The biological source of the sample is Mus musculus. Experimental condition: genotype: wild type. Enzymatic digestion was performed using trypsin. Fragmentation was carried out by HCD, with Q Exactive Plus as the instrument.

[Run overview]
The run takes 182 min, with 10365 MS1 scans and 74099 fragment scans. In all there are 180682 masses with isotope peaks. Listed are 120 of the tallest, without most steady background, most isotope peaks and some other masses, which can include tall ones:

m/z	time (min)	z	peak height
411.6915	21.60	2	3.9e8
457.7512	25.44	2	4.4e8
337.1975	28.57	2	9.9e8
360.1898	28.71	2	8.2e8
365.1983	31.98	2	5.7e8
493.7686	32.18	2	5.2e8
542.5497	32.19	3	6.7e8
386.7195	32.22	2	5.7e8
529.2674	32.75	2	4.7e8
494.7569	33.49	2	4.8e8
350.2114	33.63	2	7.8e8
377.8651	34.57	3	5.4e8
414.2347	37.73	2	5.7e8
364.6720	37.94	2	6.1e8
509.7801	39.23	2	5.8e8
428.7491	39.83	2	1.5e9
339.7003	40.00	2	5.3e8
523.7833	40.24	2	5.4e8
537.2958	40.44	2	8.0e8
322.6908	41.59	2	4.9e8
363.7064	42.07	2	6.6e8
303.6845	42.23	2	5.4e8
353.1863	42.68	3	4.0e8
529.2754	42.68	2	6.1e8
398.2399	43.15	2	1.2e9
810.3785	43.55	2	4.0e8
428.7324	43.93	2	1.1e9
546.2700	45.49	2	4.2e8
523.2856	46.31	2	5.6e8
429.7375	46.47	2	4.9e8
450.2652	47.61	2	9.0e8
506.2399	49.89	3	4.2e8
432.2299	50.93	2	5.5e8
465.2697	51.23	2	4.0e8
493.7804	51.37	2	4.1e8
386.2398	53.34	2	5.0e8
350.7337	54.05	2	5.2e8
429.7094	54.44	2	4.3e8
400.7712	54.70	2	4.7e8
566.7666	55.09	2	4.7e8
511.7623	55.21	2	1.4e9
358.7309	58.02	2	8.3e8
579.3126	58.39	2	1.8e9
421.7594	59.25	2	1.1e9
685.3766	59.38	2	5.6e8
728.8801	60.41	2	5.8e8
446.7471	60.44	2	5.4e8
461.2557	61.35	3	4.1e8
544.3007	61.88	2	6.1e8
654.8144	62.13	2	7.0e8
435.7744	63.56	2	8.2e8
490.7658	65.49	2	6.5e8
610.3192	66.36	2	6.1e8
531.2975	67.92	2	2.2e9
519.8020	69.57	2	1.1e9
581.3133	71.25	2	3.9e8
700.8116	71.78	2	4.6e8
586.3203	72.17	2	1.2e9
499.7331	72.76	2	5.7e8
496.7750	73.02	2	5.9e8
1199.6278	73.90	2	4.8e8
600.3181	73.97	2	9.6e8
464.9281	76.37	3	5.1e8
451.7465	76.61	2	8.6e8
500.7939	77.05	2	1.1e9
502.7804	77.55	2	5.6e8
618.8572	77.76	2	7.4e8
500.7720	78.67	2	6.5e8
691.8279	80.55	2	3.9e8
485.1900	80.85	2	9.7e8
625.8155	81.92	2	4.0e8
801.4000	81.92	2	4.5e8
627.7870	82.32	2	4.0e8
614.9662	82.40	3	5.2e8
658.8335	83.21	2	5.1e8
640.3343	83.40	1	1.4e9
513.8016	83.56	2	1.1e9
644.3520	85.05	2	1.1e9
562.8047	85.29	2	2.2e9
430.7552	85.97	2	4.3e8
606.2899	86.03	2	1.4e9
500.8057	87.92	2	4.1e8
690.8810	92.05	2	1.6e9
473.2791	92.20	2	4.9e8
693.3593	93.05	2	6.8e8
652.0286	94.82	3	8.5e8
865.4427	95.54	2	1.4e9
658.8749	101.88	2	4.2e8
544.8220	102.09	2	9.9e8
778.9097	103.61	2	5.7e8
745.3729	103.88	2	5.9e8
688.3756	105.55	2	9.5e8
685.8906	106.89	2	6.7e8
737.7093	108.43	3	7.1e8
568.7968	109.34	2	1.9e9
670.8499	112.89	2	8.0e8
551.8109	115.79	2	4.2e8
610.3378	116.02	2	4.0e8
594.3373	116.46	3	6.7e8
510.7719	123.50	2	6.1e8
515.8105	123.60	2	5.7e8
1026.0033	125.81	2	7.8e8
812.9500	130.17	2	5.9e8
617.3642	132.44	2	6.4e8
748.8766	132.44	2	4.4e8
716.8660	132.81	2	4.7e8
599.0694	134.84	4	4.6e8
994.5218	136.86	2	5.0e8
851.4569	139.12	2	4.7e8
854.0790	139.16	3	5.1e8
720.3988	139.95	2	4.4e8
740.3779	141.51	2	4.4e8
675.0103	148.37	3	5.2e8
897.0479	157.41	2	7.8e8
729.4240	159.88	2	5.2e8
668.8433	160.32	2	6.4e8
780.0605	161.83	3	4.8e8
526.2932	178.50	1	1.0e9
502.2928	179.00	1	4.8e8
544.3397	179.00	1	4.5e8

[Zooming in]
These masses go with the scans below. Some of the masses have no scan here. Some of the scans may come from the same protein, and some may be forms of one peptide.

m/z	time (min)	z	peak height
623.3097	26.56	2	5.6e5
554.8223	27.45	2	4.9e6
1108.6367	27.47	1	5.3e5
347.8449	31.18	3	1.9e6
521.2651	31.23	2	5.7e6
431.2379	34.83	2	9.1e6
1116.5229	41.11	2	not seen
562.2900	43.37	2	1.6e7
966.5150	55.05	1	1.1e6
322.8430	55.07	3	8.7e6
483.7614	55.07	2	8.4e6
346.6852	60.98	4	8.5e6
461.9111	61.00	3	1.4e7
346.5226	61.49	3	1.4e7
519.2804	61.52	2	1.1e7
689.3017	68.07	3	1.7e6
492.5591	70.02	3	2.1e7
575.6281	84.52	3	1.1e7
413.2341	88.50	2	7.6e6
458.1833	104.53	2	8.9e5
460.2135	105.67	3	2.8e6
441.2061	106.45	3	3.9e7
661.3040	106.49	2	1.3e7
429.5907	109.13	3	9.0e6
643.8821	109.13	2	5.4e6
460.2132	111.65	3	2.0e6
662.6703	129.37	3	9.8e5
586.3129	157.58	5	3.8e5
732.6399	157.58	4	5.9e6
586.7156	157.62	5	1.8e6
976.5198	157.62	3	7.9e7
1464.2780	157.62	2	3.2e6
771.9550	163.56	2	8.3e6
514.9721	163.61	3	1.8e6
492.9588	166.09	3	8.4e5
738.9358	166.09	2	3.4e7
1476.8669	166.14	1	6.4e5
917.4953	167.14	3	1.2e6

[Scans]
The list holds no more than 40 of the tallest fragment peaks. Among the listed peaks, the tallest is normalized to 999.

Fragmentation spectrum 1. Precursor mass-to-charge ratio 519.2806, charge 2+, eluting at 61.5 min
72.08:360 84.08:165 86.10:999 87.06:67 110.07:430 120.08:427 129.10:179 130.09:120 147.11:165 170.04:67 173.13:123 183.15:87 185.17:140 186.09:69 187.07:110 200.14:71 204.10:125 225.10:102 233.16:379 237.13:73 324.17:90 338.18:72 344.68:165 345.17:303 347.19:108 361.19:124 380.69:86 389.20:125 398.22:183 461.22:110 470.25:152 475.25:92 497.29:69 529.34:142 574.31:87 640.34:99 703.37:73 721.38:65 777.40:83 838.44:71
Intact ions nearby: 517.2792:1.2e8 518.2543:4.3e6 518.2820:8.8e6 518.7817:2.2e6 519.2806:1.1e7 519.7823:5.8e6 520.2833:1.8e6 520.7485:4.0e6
Peak annotations: 204.10 y2, 640.34 y6, 777.40 y7, 389.20 y7^2+, 398.22 b3, 497.29 b4, 721.38 b6, 361.19 b6^2+, 186.09 y2-H2O, 187.07 y2-NH3, 380.69 y7-NH3^2+, 703.37 b6-H2O, 233.16 a2, 225.10 internal-SH, 237.13 internal-HV, 324.17 internal-HVS, 338.18 internal-SHL, 461.22 internal-HVSH, 72.08 immonium V, 86.10 immonium L/I, 87.06 immonium N, 110.07 immonium H, 120.08 immonium F
Candidate: FIHVSHLNA, 99%
Source protein: NADH dehydrogenase [ubiquinone] 1 alpha subcomplex subunit 9, mitochondrial (Ndufa9, Q9DC69)

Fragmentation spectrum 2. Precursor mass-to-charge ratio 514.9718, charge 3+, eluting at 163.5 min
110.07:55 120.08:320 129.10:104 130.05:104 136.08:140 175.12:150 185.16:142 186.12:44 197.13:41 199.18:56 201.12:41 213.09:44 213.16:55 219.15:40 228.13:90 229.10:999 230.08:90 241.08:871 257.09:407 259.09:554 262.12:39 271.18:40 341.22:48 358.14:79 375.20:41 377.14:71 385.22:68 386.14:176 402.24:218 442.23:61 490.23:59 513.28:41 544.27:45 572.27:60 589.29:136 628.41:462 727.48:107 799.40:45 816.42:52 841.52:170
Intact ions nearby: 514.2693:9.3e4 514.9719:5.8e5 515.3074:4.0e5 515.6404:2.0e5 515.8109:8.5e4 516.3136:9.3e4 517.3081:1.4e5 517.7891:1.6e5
Peak annotations: 175.12 y1, 402.24 y3, 628.41 y5, 727.48 y6, 841.52 y7, 213.16 b2, 442.23 b4, 589.29 b5, 816.42 b7, 271.18 y2-NH3, 385.22 y3-NH3, 572.27 b5-NH3, 799.40 b7-NH3, 185.16 a2, 341.22 internal-LIN, 375.20 internal-NFL, 377.14 internal-DNF, 490.23 internal-LDNF, 120.08 immonium F
Candidate: VLDNFLNVLINIR, 99%
Source protein: [Pyruvate dehydrogenase (acetyl-transferring)] kinase isozyme 3, mitochondrial (Pdk3, Q922H2)

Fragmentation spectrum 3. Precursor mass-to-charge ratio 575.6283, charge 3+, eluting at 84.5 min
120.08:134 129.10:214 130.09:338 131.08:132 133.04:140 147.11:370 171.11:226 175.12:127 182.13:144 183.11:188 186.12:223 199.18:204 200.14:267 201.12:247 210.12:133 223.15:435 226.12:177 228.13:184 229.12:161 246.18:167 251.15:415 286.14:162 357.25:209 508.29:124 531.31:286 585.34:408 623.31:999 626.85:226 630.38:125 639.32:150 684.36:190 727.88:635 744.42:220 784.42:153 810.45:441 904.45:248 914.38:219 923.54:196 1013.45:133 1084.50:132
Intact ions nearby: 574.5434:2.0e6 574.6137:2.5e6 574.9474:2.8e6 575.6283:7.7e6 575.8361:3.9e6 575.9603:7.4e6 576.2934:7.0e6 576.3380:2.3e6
Peak annotations: 147.11 y1, 246.18 y2, 531.31 y5, 630.38 y6, 744.42 y7, 904.45 y8, 251.15 b2, 508.29 b5, 623.31 b6, 129.10 y1-H2O, 130.09 y1-NH3, 223.15 a2, 286.14 internal-VAD, 133.04 immonium C(cam)
Candidate: HIGSIDPTC[Carbamidomethyl]NVADVVK, 99%
Source protein: [Pyruvate dehydrogenase (acetyl-transferring)] kinase isozyme 3, mitochondrial (Pdk3, Q922H2)

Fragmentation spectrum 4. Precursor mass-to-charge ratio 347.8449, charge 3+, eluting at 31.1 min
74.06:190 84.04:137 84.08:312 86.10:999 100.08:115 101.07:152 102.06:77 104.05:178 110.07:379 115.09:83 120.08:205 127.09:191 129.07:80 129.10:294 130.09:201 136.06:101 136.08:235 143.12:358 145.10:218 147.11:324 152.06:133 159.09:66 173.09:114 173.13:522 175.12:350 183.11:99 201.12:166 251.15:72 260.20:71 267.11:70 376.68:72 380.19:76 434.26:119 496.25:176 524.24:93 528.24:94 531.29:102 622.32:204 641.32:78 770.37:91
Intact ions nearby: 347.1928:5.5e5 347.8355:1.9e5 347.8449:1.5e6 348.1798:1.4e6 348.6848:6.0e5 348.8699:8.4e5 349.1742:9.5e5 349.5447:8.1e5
Peak annotations: 147.11 y1, 74.06 y1^2+, 528.24 y4, 641.32 y5, 770.37 y6, 173.09 b2, 129.10 y1-H2O, 130.09 y1-NH3, 376.68 y6-H2O^2+, 145.10 a2, 380.19 internal-ELH, 84.04 immonium E-H2O, 84.08 immonium K-NH3, 86.10 immonium L/I, 102.06 immonium E, 110.07 immonium H
Candidate: ATVELHEDK, 99%
Source protein: [Pyruvate dehydrogenase (acetyl-transferring)] kinase isozyme 3, mitochondrial (Pdk3, Q922H2)

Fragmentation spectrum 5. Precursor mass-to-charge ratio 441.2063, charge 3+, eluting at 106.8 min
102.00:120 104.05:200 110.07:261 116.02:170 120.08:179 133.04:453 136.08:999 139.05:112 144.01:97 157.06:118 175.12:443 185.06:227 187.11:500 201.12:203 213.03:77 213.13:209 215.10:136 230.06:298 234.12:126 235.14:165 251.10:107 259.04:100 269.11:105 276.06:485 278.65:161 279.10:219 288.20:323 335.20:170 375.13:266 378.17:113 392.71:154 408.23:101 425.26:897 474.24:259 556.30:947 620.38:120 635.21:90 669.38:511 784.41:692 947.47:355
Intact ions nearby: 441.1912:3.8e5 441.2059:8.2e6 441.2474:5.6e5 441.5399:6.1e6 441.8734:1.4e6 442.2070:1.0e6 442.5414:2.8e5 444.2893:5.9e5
Peak annotations: 175.12 y1, 288.20 y2, 425.26 y3, 213.13 y3^2+, 556.30 y4, 278.65 y4^2+, 669.38 y5, 335.20 y5^2+, 784.41 y6, 392.71 y6^2+, 947.47 y7, 474.24 y7^2+, 276.06 b2, 375.13 b3, 408.23 y3-NH3, 635.21 b5-H2O, 133.04 a1, 187.11 internal-DV-CO, 215.10 internal-DV, 251.10 internal-YD-CO, 269.11 internal-MH, 279.10 internal-YD, 378.17 internal-DVY, 104.05 immonium M, 110.07 immonium H, 136.08 immonium Y
Candidate: C[Carbamidomethyl]DVYDIMHLR, 99%
Source protein: NADH dehydrogenase [ubiquinone] 1 alpha subcomplex subunit 9, mitochondrial (Ndufa9, Q9DC69)

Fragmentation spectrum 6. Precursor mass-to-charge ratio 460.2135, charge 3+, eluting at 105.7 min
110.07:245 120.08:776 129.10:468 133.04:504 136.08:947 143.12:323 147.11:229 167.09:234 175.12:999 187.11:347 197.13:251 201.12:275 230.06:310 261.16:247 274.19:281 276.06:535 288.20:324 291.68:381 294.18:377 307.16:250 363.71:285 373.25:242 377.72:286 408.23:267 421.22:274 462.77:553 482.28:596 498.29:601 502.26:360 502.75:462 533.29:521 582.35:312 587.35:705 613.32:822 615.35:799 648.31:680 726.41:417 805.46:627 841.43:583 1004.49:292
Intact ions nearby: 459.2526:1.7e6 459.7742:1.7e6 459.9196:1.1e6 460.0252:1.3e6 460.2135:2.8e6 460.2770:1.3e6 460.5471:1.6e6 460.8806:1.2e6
Compared with scan 5, this peptide measures about 57.02 Da heavier. Recurring here: scan 5's b2, y1 and y2. Moved by the same mass, divided by the ion's charge: that scan's y3 to 482.28, y4 to 613.32, y4^2+ to 307.16, y5 to 726.41, y5^2+ to 363.71.
Peak annotations: 175.12 y1, 288.20 y2, 482.28 y3, 613.32 y4, 307.16 y4^2+, 726.41 y5, 363.71 y5^2+, 841.43 y6, 421.22 y6^2+, 1004.49 y7, 502.75 y7^2+, 276.06 b2, 133.04 a1, 110.07 immonium H, 136.08 immonium Y
Candidate: C[Carbamidomethyl]DVYDIMH[Carbamidomethyl]LR, 90%
Source protein: NADH dehydrogenase [ubiquinone] 1 alpha subcomplex subunit 9, mitochondrial (Ndufa9, Q9DC69)

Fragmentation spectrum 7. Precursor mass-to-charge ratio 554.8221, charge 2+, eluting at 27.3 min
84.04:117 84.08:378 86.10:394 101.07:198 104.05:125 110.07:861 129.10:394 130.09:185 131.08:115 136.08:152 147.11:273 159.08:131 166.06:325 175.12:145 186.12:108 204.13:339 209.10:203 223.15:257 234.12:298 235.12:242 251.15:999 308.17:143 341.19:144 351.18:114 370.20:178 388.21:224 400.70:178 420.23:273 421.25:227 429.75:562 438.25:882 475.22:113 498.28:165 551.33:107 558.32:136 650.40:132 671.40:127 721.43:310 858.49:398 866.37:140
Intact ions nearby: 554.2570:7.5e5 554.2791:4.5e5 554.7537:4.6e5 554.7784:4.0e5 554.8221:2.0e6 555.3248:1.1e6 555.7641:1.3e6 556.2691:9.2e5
Peak annotations: 147.11 y1, 204.13 y2, 341.19 y3, 438.25 y4, 551.33 y5, 650.40 y6, 721.43 y7, 858.49 y8, 429.75 y8^2+, 498.28 y9^2+, 251.15 b2, 388.21 b3, 558.32 b5, 671.40 b6, 129.10 y1-H2O, 130.09 y1-NH3, 186.12 y2-H2O, 420.23 y4-H2O, 370.20 b3-H2O, 223.15 a2, 209.10 internal-HA, 235.12 internal-PH, 308.17 internal-HAV, 421.25 internal-HAVI, 84.08 immonium K-NH3, 86.10 immonium L/I, 110.07 immonium H
Candidate: LHHAVIPHGK, 99%
Source protein: NADH dehydrogenase [ubiquinone] 1 alpha subcomplex subunit 9, mitochondrial (Ndufa9, Q9DC69)

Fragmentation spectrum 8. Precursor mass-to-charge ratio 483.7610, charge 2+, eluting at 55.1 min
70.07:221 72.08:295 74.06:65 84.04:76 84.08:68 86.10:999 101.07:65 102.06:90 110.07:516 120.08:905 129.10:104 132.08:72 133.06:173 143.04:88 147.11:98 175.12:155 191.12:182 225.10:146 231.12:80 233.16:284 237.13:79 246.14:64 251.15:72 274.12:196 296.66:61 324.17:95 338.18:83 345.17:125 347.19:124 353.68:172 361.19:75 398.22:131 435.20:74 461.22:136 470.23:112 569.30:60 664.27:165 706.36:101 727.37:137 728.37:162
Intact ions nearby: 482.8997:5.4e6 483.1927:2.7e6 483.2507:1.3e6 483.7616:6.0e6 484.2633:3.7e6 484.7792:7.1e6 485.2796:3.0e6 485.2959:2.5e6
Against scan 1, the neutral mass is about 71.04 Da lighter. Recurring here: scan 1's b3 and b6^2+. Moved by the same mass, divided by the ion's charge: that scan's y2 to 133.06 (y1 here), y6 to 569.30 (y5 here), y7 to 706.36 (y6 here), y7^2+ to 353.68 (y6^2+ here).
Peak annotations: 133.06 y1, 246.14 y2, 470.23 y4, 569.30 y5, 706.36 y6, 353.68 y6^2+, 398.22 b3, 361.19 b6^2+, 345.17 y6-NH3^2+, 233.16 a2, 225.10 internal-SH, 237.13 internal-HV, 251.15 internal-IH, 324.17 internal-HVS, 338.18 internal-SHL, 461.22 internal-HVSH, 72.08 immonium V, 86.10 immonium L/I, 110.07 immonium H, 120.08 immonium F
Candidate: FIHVSHLN, 98%
Source protein: NADH dehydrogenase [ubiquinone] 1 alpha subcomplex subunit 9, mitochondrial (Ndufa9, Q9DC69)

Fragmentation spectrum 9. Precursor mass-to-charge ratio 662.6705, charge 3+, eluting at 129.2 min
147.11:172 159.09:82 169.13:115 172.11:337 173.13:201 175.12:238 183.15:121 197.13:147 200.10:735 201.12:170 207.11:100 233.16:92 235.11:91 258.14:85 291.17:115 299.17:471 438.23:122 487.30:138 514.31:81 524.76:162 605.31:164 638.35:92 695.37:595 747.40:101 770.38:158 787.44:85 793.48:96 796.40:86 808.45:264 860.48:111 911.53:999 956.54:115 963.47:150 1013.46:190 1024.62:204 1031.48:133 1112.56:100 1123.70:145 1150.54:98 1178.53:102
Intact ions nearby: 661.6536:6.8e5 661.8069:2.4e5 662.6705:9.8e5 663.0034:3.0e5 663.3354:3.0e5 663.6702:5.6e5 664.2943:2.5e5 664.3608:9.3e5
Peak annotations: 147.11 y1, 291.17 y3, 438.23 y4, 638.35 y6, 695.37 y7, 808.45 y8, 770.38 b7, 1031.48 b10, 1178.53 b11, 1112.56 y11-NH3, 1013.46 b10-H2O, 1150.54 a11, 258.14 internal-LGS
Candidate: SQRPVSN[Deamidated]SSSFLGSLFGSK, 65%; SQ[Deamidated]RPVSNSSSFLGSLFGSK, 20%; another sequence or form, 15%
Source protein: IQ motif and SEC7 domain-containing protein 2 (Iqsec2, Q5DU25)

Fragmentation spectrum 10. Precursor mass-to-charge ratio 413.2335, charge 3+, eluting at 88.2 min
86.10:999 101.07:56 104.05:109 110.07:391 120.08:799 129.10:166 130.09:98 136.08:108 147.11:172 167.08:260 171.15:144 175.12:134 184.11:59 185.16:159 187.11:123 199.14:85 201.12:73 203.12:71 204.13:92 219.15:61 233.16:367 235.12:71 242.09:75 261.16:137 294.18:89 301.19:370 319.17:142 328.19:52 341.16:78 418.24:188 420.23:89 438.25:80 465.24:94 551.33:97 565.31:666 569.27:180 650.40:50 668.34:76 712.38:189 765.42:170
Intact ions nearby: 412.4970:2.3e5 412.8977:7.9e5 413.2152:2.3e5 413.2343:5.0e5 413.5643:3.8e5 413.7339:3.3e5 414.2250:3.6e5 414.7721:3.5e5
Peak annotations: 147.11 y1, 204.13 y2, 301.19 y3, 438.25 y4, 551.33 y5, 650.40 y6, 765.42 y7, 129.10 y1-H2O, 130.09 y1-NH3, 187.11 y2-NH3, 420.23 y4-H2O, 242.09 b2-H2O, 341.16 b3-H2O, 569.27 b5-H2O, 668.34 b6-H2O, 101.07 a1, 235.12 internal-HP, 328.19 internal-VID, 465.24 internal-DVLH, 86.10 immonium L/I, 104.05 immonium M, 110.07 immonium H
Candidate: QMVIDVLHPGK selected as M+1, 90%

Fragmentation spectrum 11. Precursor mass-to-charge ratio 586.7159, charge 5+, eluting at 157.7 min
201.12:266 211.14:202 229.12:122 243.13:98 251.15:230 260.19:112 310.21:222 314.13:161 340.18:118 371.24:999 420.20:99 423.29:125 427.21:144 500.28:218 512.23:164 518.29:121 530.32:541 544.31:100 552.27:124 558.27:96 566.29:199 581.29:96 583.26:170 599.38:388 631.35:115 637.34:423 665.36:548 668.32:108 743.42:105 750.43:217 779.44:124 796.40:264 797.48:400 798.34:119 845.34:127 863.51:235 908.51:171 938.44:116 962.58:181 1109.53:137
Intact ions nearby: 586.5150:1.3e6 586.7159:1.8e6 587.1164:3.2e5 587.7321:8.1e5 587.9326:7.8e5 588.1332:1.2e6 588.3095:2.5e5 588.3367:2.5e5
Peak annotations: 260.19 y2, 599.38 y5, 797.48 y7, 251.15 b2, 566.29 b5, 665.36 b6, 796.40 b7, 1109.53 b10, 908.51 y8-NH3, 340.18 internal-PLE, 512.23 internal-PGLED
Candidate: IHISDVMPTDLPGLEDLGVQPTPLELK selected as M+2, 90%
Source protein: NADH dehydrogenase [ubiquinone] 1 alpha subcomplex subunit 9, mitochondrial (Ndufa9, Q9DC69)

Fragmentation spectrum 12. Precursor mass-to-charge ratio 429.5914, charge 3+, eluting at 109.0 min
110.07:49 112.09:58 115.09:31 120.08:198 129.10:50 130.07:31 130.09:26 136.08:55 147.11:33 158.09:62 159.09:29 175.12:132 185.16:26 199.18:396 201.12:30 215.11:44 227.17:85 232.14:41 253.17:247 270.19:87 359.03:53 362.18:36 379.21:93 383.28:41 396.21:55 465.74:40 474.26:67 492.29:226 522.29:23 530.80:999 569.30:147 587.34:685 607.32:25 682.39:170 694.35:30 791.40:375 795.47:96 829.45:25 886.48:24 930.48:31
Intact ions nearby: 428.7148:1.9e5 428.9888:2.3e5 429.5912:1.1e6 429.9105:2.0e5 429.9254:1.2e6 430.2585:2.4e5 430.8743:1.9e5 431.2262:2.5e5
Peak annotations: 175.12 y1, 232.14 y2, 379.21 y3, 492.29 y4, 607.32 y5, 694.35 y6, 791.40 y7, 396.21 y7^2+, 474.26 y8^2+, 530.80 y9^2+, 587.34 y10^2+, 227.17 b2, 795.47 b7, 158.09 y1-NH3, 215.11 y2-NH3, 362.18 y3-NH3, 930.48 y8-NH3, 465.74 y8-NH3^2+, 522.29 y9-NH3^2+, 199.18 a2, 270.19 internal-IR, 383.28 internal-IIR, 112.09 immonium R-NH3, 120.08 immonium F
Candidate: IIIRPSDIFGR, 99%
Source protein: NADH dehydrogenase [ubiquinone] 1 alpha subcomplex subunit 9, mitochondrial (Ndufa9, Q9DC69)

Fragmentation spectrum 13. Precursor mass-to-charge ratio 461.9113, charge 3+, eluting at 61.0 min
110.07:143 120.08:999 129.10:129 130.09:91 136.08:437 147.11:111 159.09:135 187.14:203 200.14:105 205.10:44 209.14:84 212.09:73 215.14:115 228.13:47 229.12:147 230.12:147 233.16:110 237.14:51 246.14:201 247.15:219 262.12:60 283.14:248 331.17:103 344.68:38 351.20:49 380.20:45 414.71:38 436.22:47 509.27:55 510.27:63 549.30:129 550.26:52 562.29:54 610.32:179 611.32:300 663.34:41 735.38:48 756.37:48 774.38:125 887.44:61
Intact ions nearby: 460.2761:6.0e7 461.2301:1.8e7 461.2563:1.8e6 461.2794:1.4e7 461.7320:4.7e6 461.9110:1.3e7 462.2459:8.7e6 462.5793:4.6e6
Against scan 8, the neutral mass is about 417.20 Da heavier. Shifted by that mass, divided by the ion's charge: that scan's y1 to 550.26 (y5 here), y2 to 663.34 (y6 here), y4 to 887.44 (y8 here), y6^2+ to 562.29 (y10^2+ here).
Peak annotations: 147.11 y1, 436.22 y4, 550.26 y5, 663.34 y6, 887.44 y8, 562.29 y10^2+, 510.27 b9^2+, 129.10 y1-H2O, 130.09 y1-NH3, 610.32 y11-NH3^2+, 233.16 a2, 110.07 immonium H, 120.08 immonium F
Candidate: FIHVSHLNASMK, 99%
Source protein: NADH dehydrogenase [ubiquinone] 1 alpha subcomplex subunit 9, mitochondrial (Ndufa9, Q9DC69)

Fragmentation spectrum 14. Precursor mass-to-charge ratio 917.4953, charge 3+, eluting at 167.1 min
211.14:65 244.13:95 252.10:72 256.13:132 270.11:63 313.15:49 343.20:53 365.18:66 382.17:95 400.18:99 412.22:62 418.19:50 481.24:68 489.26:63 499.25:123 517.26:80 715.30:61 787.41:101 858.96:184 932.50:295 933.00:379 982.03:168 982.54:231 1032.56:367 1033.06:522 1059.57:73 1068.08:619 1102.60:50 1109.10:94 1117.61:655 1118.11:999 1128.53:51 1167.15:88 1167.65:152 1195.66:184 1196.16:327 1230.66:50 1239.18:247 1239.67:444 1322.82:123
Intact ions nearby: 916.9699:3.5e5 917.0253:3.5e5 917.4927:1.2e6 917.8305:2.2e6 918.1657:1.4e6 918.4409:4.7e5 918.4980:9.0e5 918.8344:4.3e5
Peak annotations: 858.96 y16^2+, 932.50 y17^2+, 982.03 y18^2+, 1032.56 y19^2+, 1068.08 y20^2+, 1117.61 y21^2+, 1167.15 y22^2+, 1195.66 y23^2+, 1239.18 y24^2+, 418.19 b5, 517.26 b6, 1059.57 y20-NH3^2+, 1109.10 y21-NH3^2+, 1230.66 y24-NH3^2+, 256.13 b3-H2O, 400.18 b5-H2O, 499.25 b6-H2O, 489.26 a6, 244.13 internal-VSG, 343.20 internal-VSGV, 933.00 y17^2+ iso1, 982.54 y18^2+ iso1, 1033.06 y19^2+ iso1, 1118.11 y21^2+ iso1, 1167.65 y22^2+ iso1, 1196.16 y23^2+ iso1, 1239.67 y24^2+ iso1
Candidate: SSVSGVVATVFGATGFLGRYVVNHLGR, 90%
Source protein: NADH dehydrogenase [ubiquinone] 1 alpha subcomplex subunit 9, mitochondrial (Ndufa9, Q9DC69)

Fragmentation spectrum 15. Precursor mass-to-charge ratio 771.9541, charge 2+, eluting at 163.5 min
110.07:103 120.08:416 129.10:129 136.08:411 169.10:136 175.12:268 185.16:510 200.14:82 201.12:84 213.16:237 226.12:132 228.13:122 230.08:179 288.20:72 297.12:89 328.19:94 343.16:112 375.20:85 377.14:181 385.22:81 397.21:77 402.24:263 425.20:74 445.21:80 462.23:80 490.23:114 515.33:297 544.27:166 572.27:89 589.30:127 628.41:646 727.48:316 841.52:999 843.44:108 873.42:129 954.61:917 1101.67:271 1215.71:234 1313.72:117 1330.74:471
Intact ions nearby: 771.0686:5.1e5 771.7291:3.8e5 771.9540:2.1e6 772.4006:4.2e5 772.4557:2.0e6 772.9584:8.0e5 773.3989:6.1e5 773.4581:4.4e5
Same neutral mass as scan 2, at another charge and at about the same time. Recurring here: scan 2's b2, b5, y1, y3, y5, y6 and y7.
Peak annotations: 175.12 y1, 288.20 y2, 402.24 y3, 515.33 y4, 628.41 y5, 727.48 y6, 841.52 y7, 954.61 y8, 1101.67 y9, 1215.71 y10, 1330.74 y11, 213.16 b2, 328.19 b3, 589.30 b5, 385.22 y3-NH3, 1313.72 y11-NH3, 425.20 b4-NH3, 572.27 b5-NH3, 185.16 a2, 200.14 internal-LN-CO, 228.13 internal-LN, 230.08 internal-DN, 343.16 internal-LDN, 375.20 internal-NFL, 377.14 internal-DNF, 490.23 internal-LDNF, 120.08 immonium F
Candidate: VLDNFLNVLINIR, 99%
Source protein: [Pyruvate dehydrogenase (acetyl-transferring)] kinase isozyme 3, mitochondrial (Pdk3, Q922H2)

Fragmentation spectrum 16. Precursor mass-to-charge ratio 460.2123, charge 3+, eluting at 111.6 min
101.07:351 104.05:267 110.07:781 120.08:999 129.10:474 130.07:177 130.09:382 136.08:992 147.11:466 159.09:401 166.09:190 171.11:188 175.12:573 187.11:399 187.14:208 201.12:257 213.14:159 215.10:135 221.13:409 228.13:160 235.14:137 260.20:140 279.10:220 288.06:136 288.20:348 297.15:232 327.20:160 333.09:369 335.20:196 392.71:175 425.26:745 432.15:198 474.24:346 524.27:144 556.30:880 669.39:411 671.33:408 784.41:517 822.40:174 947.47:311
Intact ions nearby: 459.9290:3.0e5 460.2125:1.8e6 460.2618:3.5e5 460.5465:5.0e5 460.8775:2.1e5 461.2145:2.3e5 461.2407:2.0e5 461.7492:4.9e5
Against scan 5, the neutral mass is about 57.02 Da heavier. Recurring here: that scan's y3^2+, y4, y5, y5^2+, y6, y6^2+, y7 and y7^2+. Shifted by that mass: scan 5's b2 to 333.09, b3 to 432.15.
Peak annotations: 175.12 y1, 288.20 y2, 425.26 y3, 213.14 y3^2+, 556.30 y4, 669.39 y5, 335.20 y5^2+, 784.41 y6, 392.71 y6^2+, 947.47 y7, 474.24 y7^2+, 333.09 b2, 432.15 b3, 187.11 internal-DV-CO, 215.10 internal-DV, 279.10 internal-YD, 104.05 immonium M, 110.07 immonium H, 136.08 immonium Y
Candidate: [Carbamidomethyl]-C[Carbamidomethyl]DVYDIMHLR, 70%; another sequence or form, 30%
Source protein: NADH dehydrogenase [ubiquinone] 1 alpha subcomplex subunit 9, mitochondrial (Ndufa9, Q9DC69), if the peptide is right

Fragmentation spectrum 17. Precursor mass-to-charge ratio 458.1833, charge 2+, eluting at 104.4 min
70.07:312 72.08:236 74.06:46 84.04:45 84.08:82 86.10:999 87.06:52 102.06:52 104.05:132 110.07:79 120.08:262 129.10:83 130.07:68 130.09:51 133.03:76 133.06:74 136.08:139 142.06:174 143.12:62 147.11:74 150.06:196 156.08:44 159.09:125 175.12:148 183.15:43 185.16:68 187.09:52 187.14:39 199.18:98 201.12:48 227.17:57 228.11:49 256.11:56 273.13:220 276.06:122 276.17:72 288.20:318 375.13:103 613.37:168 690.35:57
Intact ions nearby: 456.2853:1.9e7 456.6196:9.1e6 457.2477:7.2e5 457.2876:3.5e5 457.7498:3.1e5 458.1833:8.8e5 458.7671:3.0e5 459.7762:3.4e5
Peak annotations: none made
Candidate: unidentified

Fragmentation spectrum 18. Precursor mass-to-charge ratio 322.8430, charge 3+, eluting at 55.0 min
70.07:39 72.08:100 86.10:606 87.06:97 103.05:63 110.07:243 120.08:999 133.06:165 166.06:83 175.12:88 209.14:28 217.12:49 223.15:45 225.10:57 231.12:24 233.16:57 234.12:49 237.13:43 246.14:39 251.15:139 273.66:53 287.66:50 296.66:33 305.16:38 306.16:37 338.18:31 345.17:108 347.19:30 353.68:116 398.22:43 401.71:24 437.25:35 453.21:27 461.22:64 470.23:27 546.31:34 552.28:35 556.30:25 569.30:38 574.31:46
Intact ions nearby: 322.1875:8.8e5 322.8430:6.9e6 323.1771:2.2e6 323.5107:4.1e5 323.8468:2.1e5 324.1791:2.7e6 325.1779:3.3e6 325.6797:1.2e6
The same neutral mass as scan 8, at another charge and at about the same time. Recurring here: that scan's b3, y1, y2, y4, y5 and y6^2+.
Peak annotations: 133.06 y1, 246.14 y2, 470.23 y4, 569.30 y5, 353.68 y6^2+, 398.22 b3, 453.21 y4-NH3, 552.28 y5-NH3, 345.17 y6-NH3^2+, 401.71 y7-NH3^2+, 233.16 a2, 209.14 internal-HV-CO, 223.15 internal-IH-CO, 225.10 internal-SH, 237.13 internal-HV, 251.15 internal-IH, 338.18 internal-SHL, 437.25 internal-IHVS, 461.22 internal-HVSH, 72.08 immonium V, 86.10 immonium L/I, 87.06 immonium N, 110.07 immonium H, 120.08 immonium F
Candidate: FIHVSHLN, 98%
Source protein: NADH dehydrogenase [ubiquinone] 1 alpha subcomplex subunit 9, mitochondrial (Ndufa9, Q9DC69)

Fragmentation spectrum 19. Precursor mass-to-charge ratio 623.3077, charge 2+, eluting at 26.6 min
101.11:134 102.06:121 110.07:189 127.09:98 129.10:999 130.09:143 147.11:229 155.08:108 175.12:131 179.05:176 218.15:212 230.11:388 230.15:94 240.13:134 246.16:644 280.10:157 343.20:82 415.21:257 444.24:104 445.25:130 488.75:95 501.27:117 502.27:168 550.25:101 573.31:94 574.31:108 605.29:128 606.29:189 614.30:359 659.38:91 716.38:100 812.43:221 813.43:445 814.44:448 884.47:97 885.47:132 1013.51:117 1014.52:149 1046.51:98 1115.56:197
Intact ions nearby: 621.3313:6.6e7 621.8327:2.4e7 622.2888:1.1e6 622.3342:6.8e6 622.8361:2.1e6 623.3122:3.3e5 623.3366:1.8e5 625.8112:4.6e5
Peak annotations: 147.11 y1, 659.38 y5, 1046.51 y8, 550.25 b9^2+, 129.10 y1-H2O, 130.09 y1-NH3, 614.30 precursor-H2O^2+, 101.11 immonium K, 102.06 immonium E
Candidate: QAEEENELRK, 90%
Source protein: Formin-like protein 2 (Fmnl2, A2APV2)

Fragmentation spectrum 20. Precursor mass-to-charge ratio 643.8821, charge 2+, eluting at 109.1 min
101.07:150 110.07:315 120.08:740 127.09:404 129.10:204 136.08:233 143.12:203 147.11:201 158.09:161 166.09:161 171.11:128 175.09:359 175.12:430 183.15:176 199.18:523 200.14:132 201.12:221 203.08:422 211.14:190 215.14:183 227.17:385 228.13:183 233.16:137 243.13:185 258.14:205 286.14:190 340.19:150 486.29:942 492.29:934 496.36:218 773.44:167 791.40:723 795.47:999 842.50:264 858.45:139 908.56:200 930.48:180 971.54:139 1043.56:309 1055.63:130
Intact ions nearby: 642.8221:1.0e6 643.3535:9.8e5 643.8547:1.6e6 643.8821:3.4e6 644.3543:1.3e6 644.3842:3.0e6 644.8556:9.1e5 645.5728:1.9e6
The same neutral mass as scan 12, at another charge and at about the same time. Shared peaks include scan 12's b2, b7, y1, y4 and y7.
Peak annotations: 175.12 y1, 492.29 y4, 791.40 y7, 227.17 b2, 496.36 b4, 795.47 b7, 908.56 b8, 1055.63 b9, 158.09 y1-NH3, 930.48 y8-NH3, 1043.56 y9-NH3, 199.18 a2, 120.08 immonium F
Candidate: IIIRPSDIFGR, 99%
Source protein: NADH dehydrogenase [ubiquinone] 1 alpha subcomplex subunit 9, mitochondrial (Ndufa9, Q9DC69)

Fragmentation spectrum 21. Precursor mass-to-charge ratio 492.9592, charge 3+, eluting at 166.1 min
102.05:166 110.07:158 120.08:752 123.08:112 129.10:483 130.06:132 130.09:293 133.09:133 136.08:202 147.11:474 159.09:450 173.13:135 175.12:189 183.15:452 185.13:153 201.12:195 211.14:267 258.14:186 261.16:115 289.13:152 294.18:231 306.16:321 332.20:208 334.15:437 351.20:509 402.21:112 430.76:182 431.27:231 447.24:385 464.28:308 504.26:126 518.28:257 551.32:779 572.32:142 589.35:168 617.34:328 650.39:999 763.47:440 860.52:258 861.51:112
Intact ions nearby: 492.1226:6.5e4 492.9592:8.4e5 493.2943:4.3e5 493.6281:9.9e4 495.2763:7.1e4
Peak annotations: 147.11 y1, 294.18 y2, 351.20 y3, 464.28 y4, 551.32 y5, 650.39 y6, 763.47 y7, 860.52 y8, 430.76 y8^2+, 334.15 b2, 447.24 b3, 518.28 b4, 617.34 b5, 129.10 y1-H2O, 130.09 y1-NH3, 306.16 a2, 589.35 a5, 173.13 internal-SL-CO, 183.15 internal-PL-CO, 185.13 internal-LA, 201.12 internal-SL, 211.14 internal-PL, 258.14 internal-SLG, 261.16 internal-FL, 332.20 internal-FLA, 431.27 internal-FLAV, 120.08 immonium F, 159.09 immonium W
Candidate: WFLAVPLVSLGFK, 99%
Source protein: NADH dehydrogenase [ubiquinone] 1 alpha subcomplex subunit 9, mitochondrial (Ndufa9, Q9DC69)

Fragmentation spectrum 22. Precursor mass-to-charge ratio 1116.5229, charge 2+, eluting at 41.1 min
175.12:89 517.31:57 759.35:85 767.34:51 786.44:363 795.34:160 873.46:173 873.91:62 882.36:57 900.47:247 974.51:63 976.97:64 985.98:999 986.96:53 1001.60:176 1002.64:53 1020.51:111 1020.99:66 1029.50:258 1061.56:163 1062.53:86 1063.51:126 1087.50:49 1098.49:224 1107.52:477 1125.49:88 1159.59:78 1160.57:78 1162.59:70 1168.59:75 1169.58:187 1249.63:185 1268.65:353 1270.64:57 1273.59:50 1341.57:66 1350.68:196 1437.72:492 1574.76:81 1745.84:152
Peak annotations: 175.12 y1, 517.31 y4, 786.44 y7, 873.46 y8, 974.51 y9, 1061.56 y10, 1162.59 y11, 1249.63 y12, 1350.68 y13, 1437.72 y14, 1574.76 y15, 1745.84 y18, 985.98 y21^2+, 1029.50 y22^2+, 795.34 b10, 882.36 b11, 976.97 y21-H2O^2+, 1020.51 y22-H2O^2+, 1020.99 y22-NH3^2+, 1341.57 b16-H2O, 767.34 a10, 1107.52 precursor-H2O^2+
Candidate: SSSPGAGGGHSTSTSTSPATTLQR, 99%
Source protein: IQ motif and SEC7 domain-containing protein 2 (Iqsec2, Q5DU25)

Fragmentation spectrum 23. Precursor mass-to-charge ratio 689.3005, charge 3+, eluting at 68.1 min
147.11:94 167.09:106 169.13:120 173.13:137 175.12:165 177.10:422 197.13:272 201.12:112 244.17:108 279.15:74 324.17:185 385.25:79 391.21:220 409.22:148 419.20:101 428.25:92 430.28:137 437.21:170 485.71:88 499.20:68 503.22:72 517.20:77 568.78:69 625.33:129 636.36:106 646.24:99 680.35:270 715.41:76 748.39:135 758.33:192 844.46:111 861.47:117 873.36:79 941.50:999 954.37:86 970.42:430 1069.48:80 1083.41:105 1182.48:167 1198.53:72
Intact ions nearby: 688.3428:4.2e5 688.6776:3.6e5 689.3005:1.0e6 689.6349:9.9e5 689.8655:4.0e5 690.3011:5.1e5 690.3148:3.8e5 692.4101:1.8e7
Peak annotations: 175.12 y1, 758.33 y6, 873.36 y7, 970.42 y8, 485.71 y8^2+, 1069.48 y9, 1198.53 y10, 499.20 b7^2+, 177.10 a1, 324.17 a2, 517.20 internal-ESYH
Candidate: [Carbamidomethyl]-FFESYHEVPDGTQC[Carbamidomethyl]HR, 30%; FFESYH[Carbamidomethyl]EVPDGTQC[Carbamidomethyl]HR, 5%; another sequence or form, 65%
Source protein: NADH dehydrogenase [ubiquinone] 1 alpha subcomplex subunit 11 (Ndufa11, Q9D8B4), if the peptide is right

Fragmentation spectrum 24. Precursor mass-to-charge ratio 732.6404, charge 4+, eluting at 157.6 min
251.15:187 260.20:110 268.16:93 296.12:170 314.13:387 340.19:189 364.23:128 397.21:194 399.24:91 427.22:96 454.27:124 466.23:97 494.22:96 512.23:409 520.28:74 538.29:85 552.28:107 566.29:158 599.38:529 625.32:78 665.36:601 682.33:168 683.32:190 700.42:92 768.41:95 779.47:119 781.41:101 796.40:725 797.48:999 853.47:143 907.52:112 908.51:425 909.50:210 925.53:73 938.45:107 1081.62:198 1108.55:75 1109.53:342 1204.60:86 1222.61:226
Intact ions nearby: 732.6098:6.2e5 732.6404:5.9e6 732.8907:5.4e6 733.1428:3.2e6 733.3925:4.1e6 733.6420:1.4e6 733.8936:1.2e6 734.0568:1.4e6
Peak annotations: 260.20 y2, 599.38 y5, 700.42 y6, 399.24 y7^2+, 925.53 y8, 1081.62 y10, 853.47 y16^2+, 251.15 b2, 364.23 b3, 566.29 b5, 665.36 b6, 796.40 b7, 1109.53 b10, 1222.61 b11, 779.47 y7-H2O, 907.52 y8-H2O, 908.51 y8-NH3, 454.27 y8-H2O^2+, 1204.60 b11-H2O, 768.41 a7, 268.16 internal-LPG, 296.12 internal-PTD-H2O, 314.13 internal-PTD, 340.19 internal-PLE, 397.21 internal-PGLE, 427.22 internal-PTDL, 512.23 internal-PGLED, 538.29 internal-PTPLE, 625.32 internal-PGLEDL
Candidate: IHISDVMPTDLPGLEDLGVQPTPLELK, 99%
Source protein: NADH dehydrogenase [ubiquinone] 1 alpha subcomplex subunit 9, mitochondrial (Ndufa9, Q9DC69)

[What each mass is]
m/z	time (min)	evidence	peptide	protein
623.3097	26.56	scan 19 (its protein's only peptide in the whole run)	QAEEENELRK	Fmnl2 (rests on one peptide)
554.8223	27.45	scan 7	LHHAVIPHGK	Ndufa9
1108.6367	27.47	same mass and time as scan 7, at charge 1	LHHAVIPHGK	Ndufa9
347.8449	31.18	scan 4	ATVELHEDK	Pdk3
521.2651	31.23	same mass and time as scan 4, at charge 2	ATVELHEDK	Pdk3
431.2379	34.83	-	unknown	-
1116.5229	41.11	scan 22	SSSPGAGGGHSTSTSTSPATTLQR	Iqsec2
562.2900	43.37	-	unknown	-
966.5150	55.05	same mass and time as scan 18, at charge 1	FIHVSHLN	Ndufa9
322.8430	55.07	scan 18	FIHVSHLN	Ndufa9
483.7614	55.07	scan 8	FIHVSHLN	Ndufa9
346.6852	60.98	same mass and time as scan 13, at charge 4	FIHVSHLNASMK	Ndufa9
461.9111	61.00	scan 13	FIHVSHLNASMK	Ndufa9
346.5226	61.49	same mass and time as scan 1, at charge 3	FIHVSHLNA	Ndufa9
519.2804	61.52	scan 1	FIHVSHLNA	Ndufa9
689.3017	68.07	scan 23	[Carbamidomethyl]-FFESYHEVPDGTQC[Carbamidomethyl]HR (only a guess)	Ndufa11, if the peptide is right
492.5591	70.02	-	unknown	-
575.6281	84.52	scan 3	HIGSIDPTC[Carbamidomethyl]NVADVVK	Pdk3
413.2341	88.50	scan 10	QMVIDVLHPGK selected as M+1	-
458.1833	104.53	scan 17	unknown	-
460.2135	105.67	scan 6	C[Carbamidomethyl]DVYDIMH[Carbamidomethyl]LR	Ndufa9
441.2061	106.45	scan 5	C[Carbamidomethyl]DVYDIMHLR	Ndufa9
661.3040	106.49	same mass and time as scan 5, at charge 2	C[Carbamidomethyl]DVYDIMHLR	Ndufa9
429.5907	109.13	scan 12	IIIRPSDIFGR	Ndufa9
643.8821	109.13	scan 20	IIIRPSDIFGR	Ndufa9
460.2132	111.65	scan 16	[Carbamidomethyl]-C[Carbamidomethyl]DVYDIMHLR (uncertain)	Ndufa9, if the peptide is right
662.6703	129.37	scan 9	SQRPVSN[Deamidated]SSSFLGSLFGSK (site uncertain)	Iqsec2
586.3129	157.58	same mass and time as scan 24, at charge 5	IHISDVMPTDLPGLEDLGVQPTPLELK	Ndufa9
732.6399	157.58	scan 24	IHISDVMPTDLPGLEDLGVQPTPLELK	Ndufa9
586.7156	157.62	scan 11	IHISDVMPTDLPGLEDLGVQPTPLELK selected as M+2	Ndufa9
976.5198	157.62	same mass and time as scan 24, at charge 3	IHISDVMPTDLPGLEDLGVQPTPLELK	Ndufa9
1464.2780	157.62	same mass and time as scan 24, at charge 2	IHISDVMPTDLPGLEDLGVQPTPLELK	Ndufa9
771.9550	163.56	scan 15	VLDNFLNVLINIR	Pdk3
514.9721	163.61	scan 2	VLDNFLNVLINIR	Pdk3
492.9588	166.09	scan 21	WFLAVPLVSLGFK	Ndufa9
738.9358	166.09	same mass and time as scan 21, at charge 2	WFLAVPLVSLGFK	Ndufa9
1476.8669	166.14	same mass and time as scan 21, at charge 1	WFLAVPLVSLGFK	Ndufa9
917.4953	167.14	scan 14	SSVSGVVATVFGATGFLGRYVVNHLGR	Ndufa9

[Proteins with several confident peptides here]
- Scans 1, 5, 6, 7, 8, 11, 12, 13, 14, 18, 20, 21 and 24: 9 peptides of NADH dehydrogenase [ubiquinone] 1 alpha subcomplex subunit 9, mitochondrial (Ndufa9, Q9DC69). These scans cover residues 36-45, 49-75, 86-95, 164-175, 199-209, 222-234 and 322-348 of its 377 residues. Scan 16 may belong here too.
- Scans 2, 3, 4 and 15: 3 peptides of [Pyruvate dehydrogenase (acetyl-transferring)] kinase isozyme 3, mitochondrial (Pdk3, Q922H2). These scans cover residues 104-116, 183-198 and 255-263 of its 415 residues.
- Scans 9 and 22: 2 peptides of IQ motif and SEC7 domain-containing protein 2 (Iqsec2, Q5DU25). These scans cover residues 212-235 and 1184-1202 of its 1478 residues.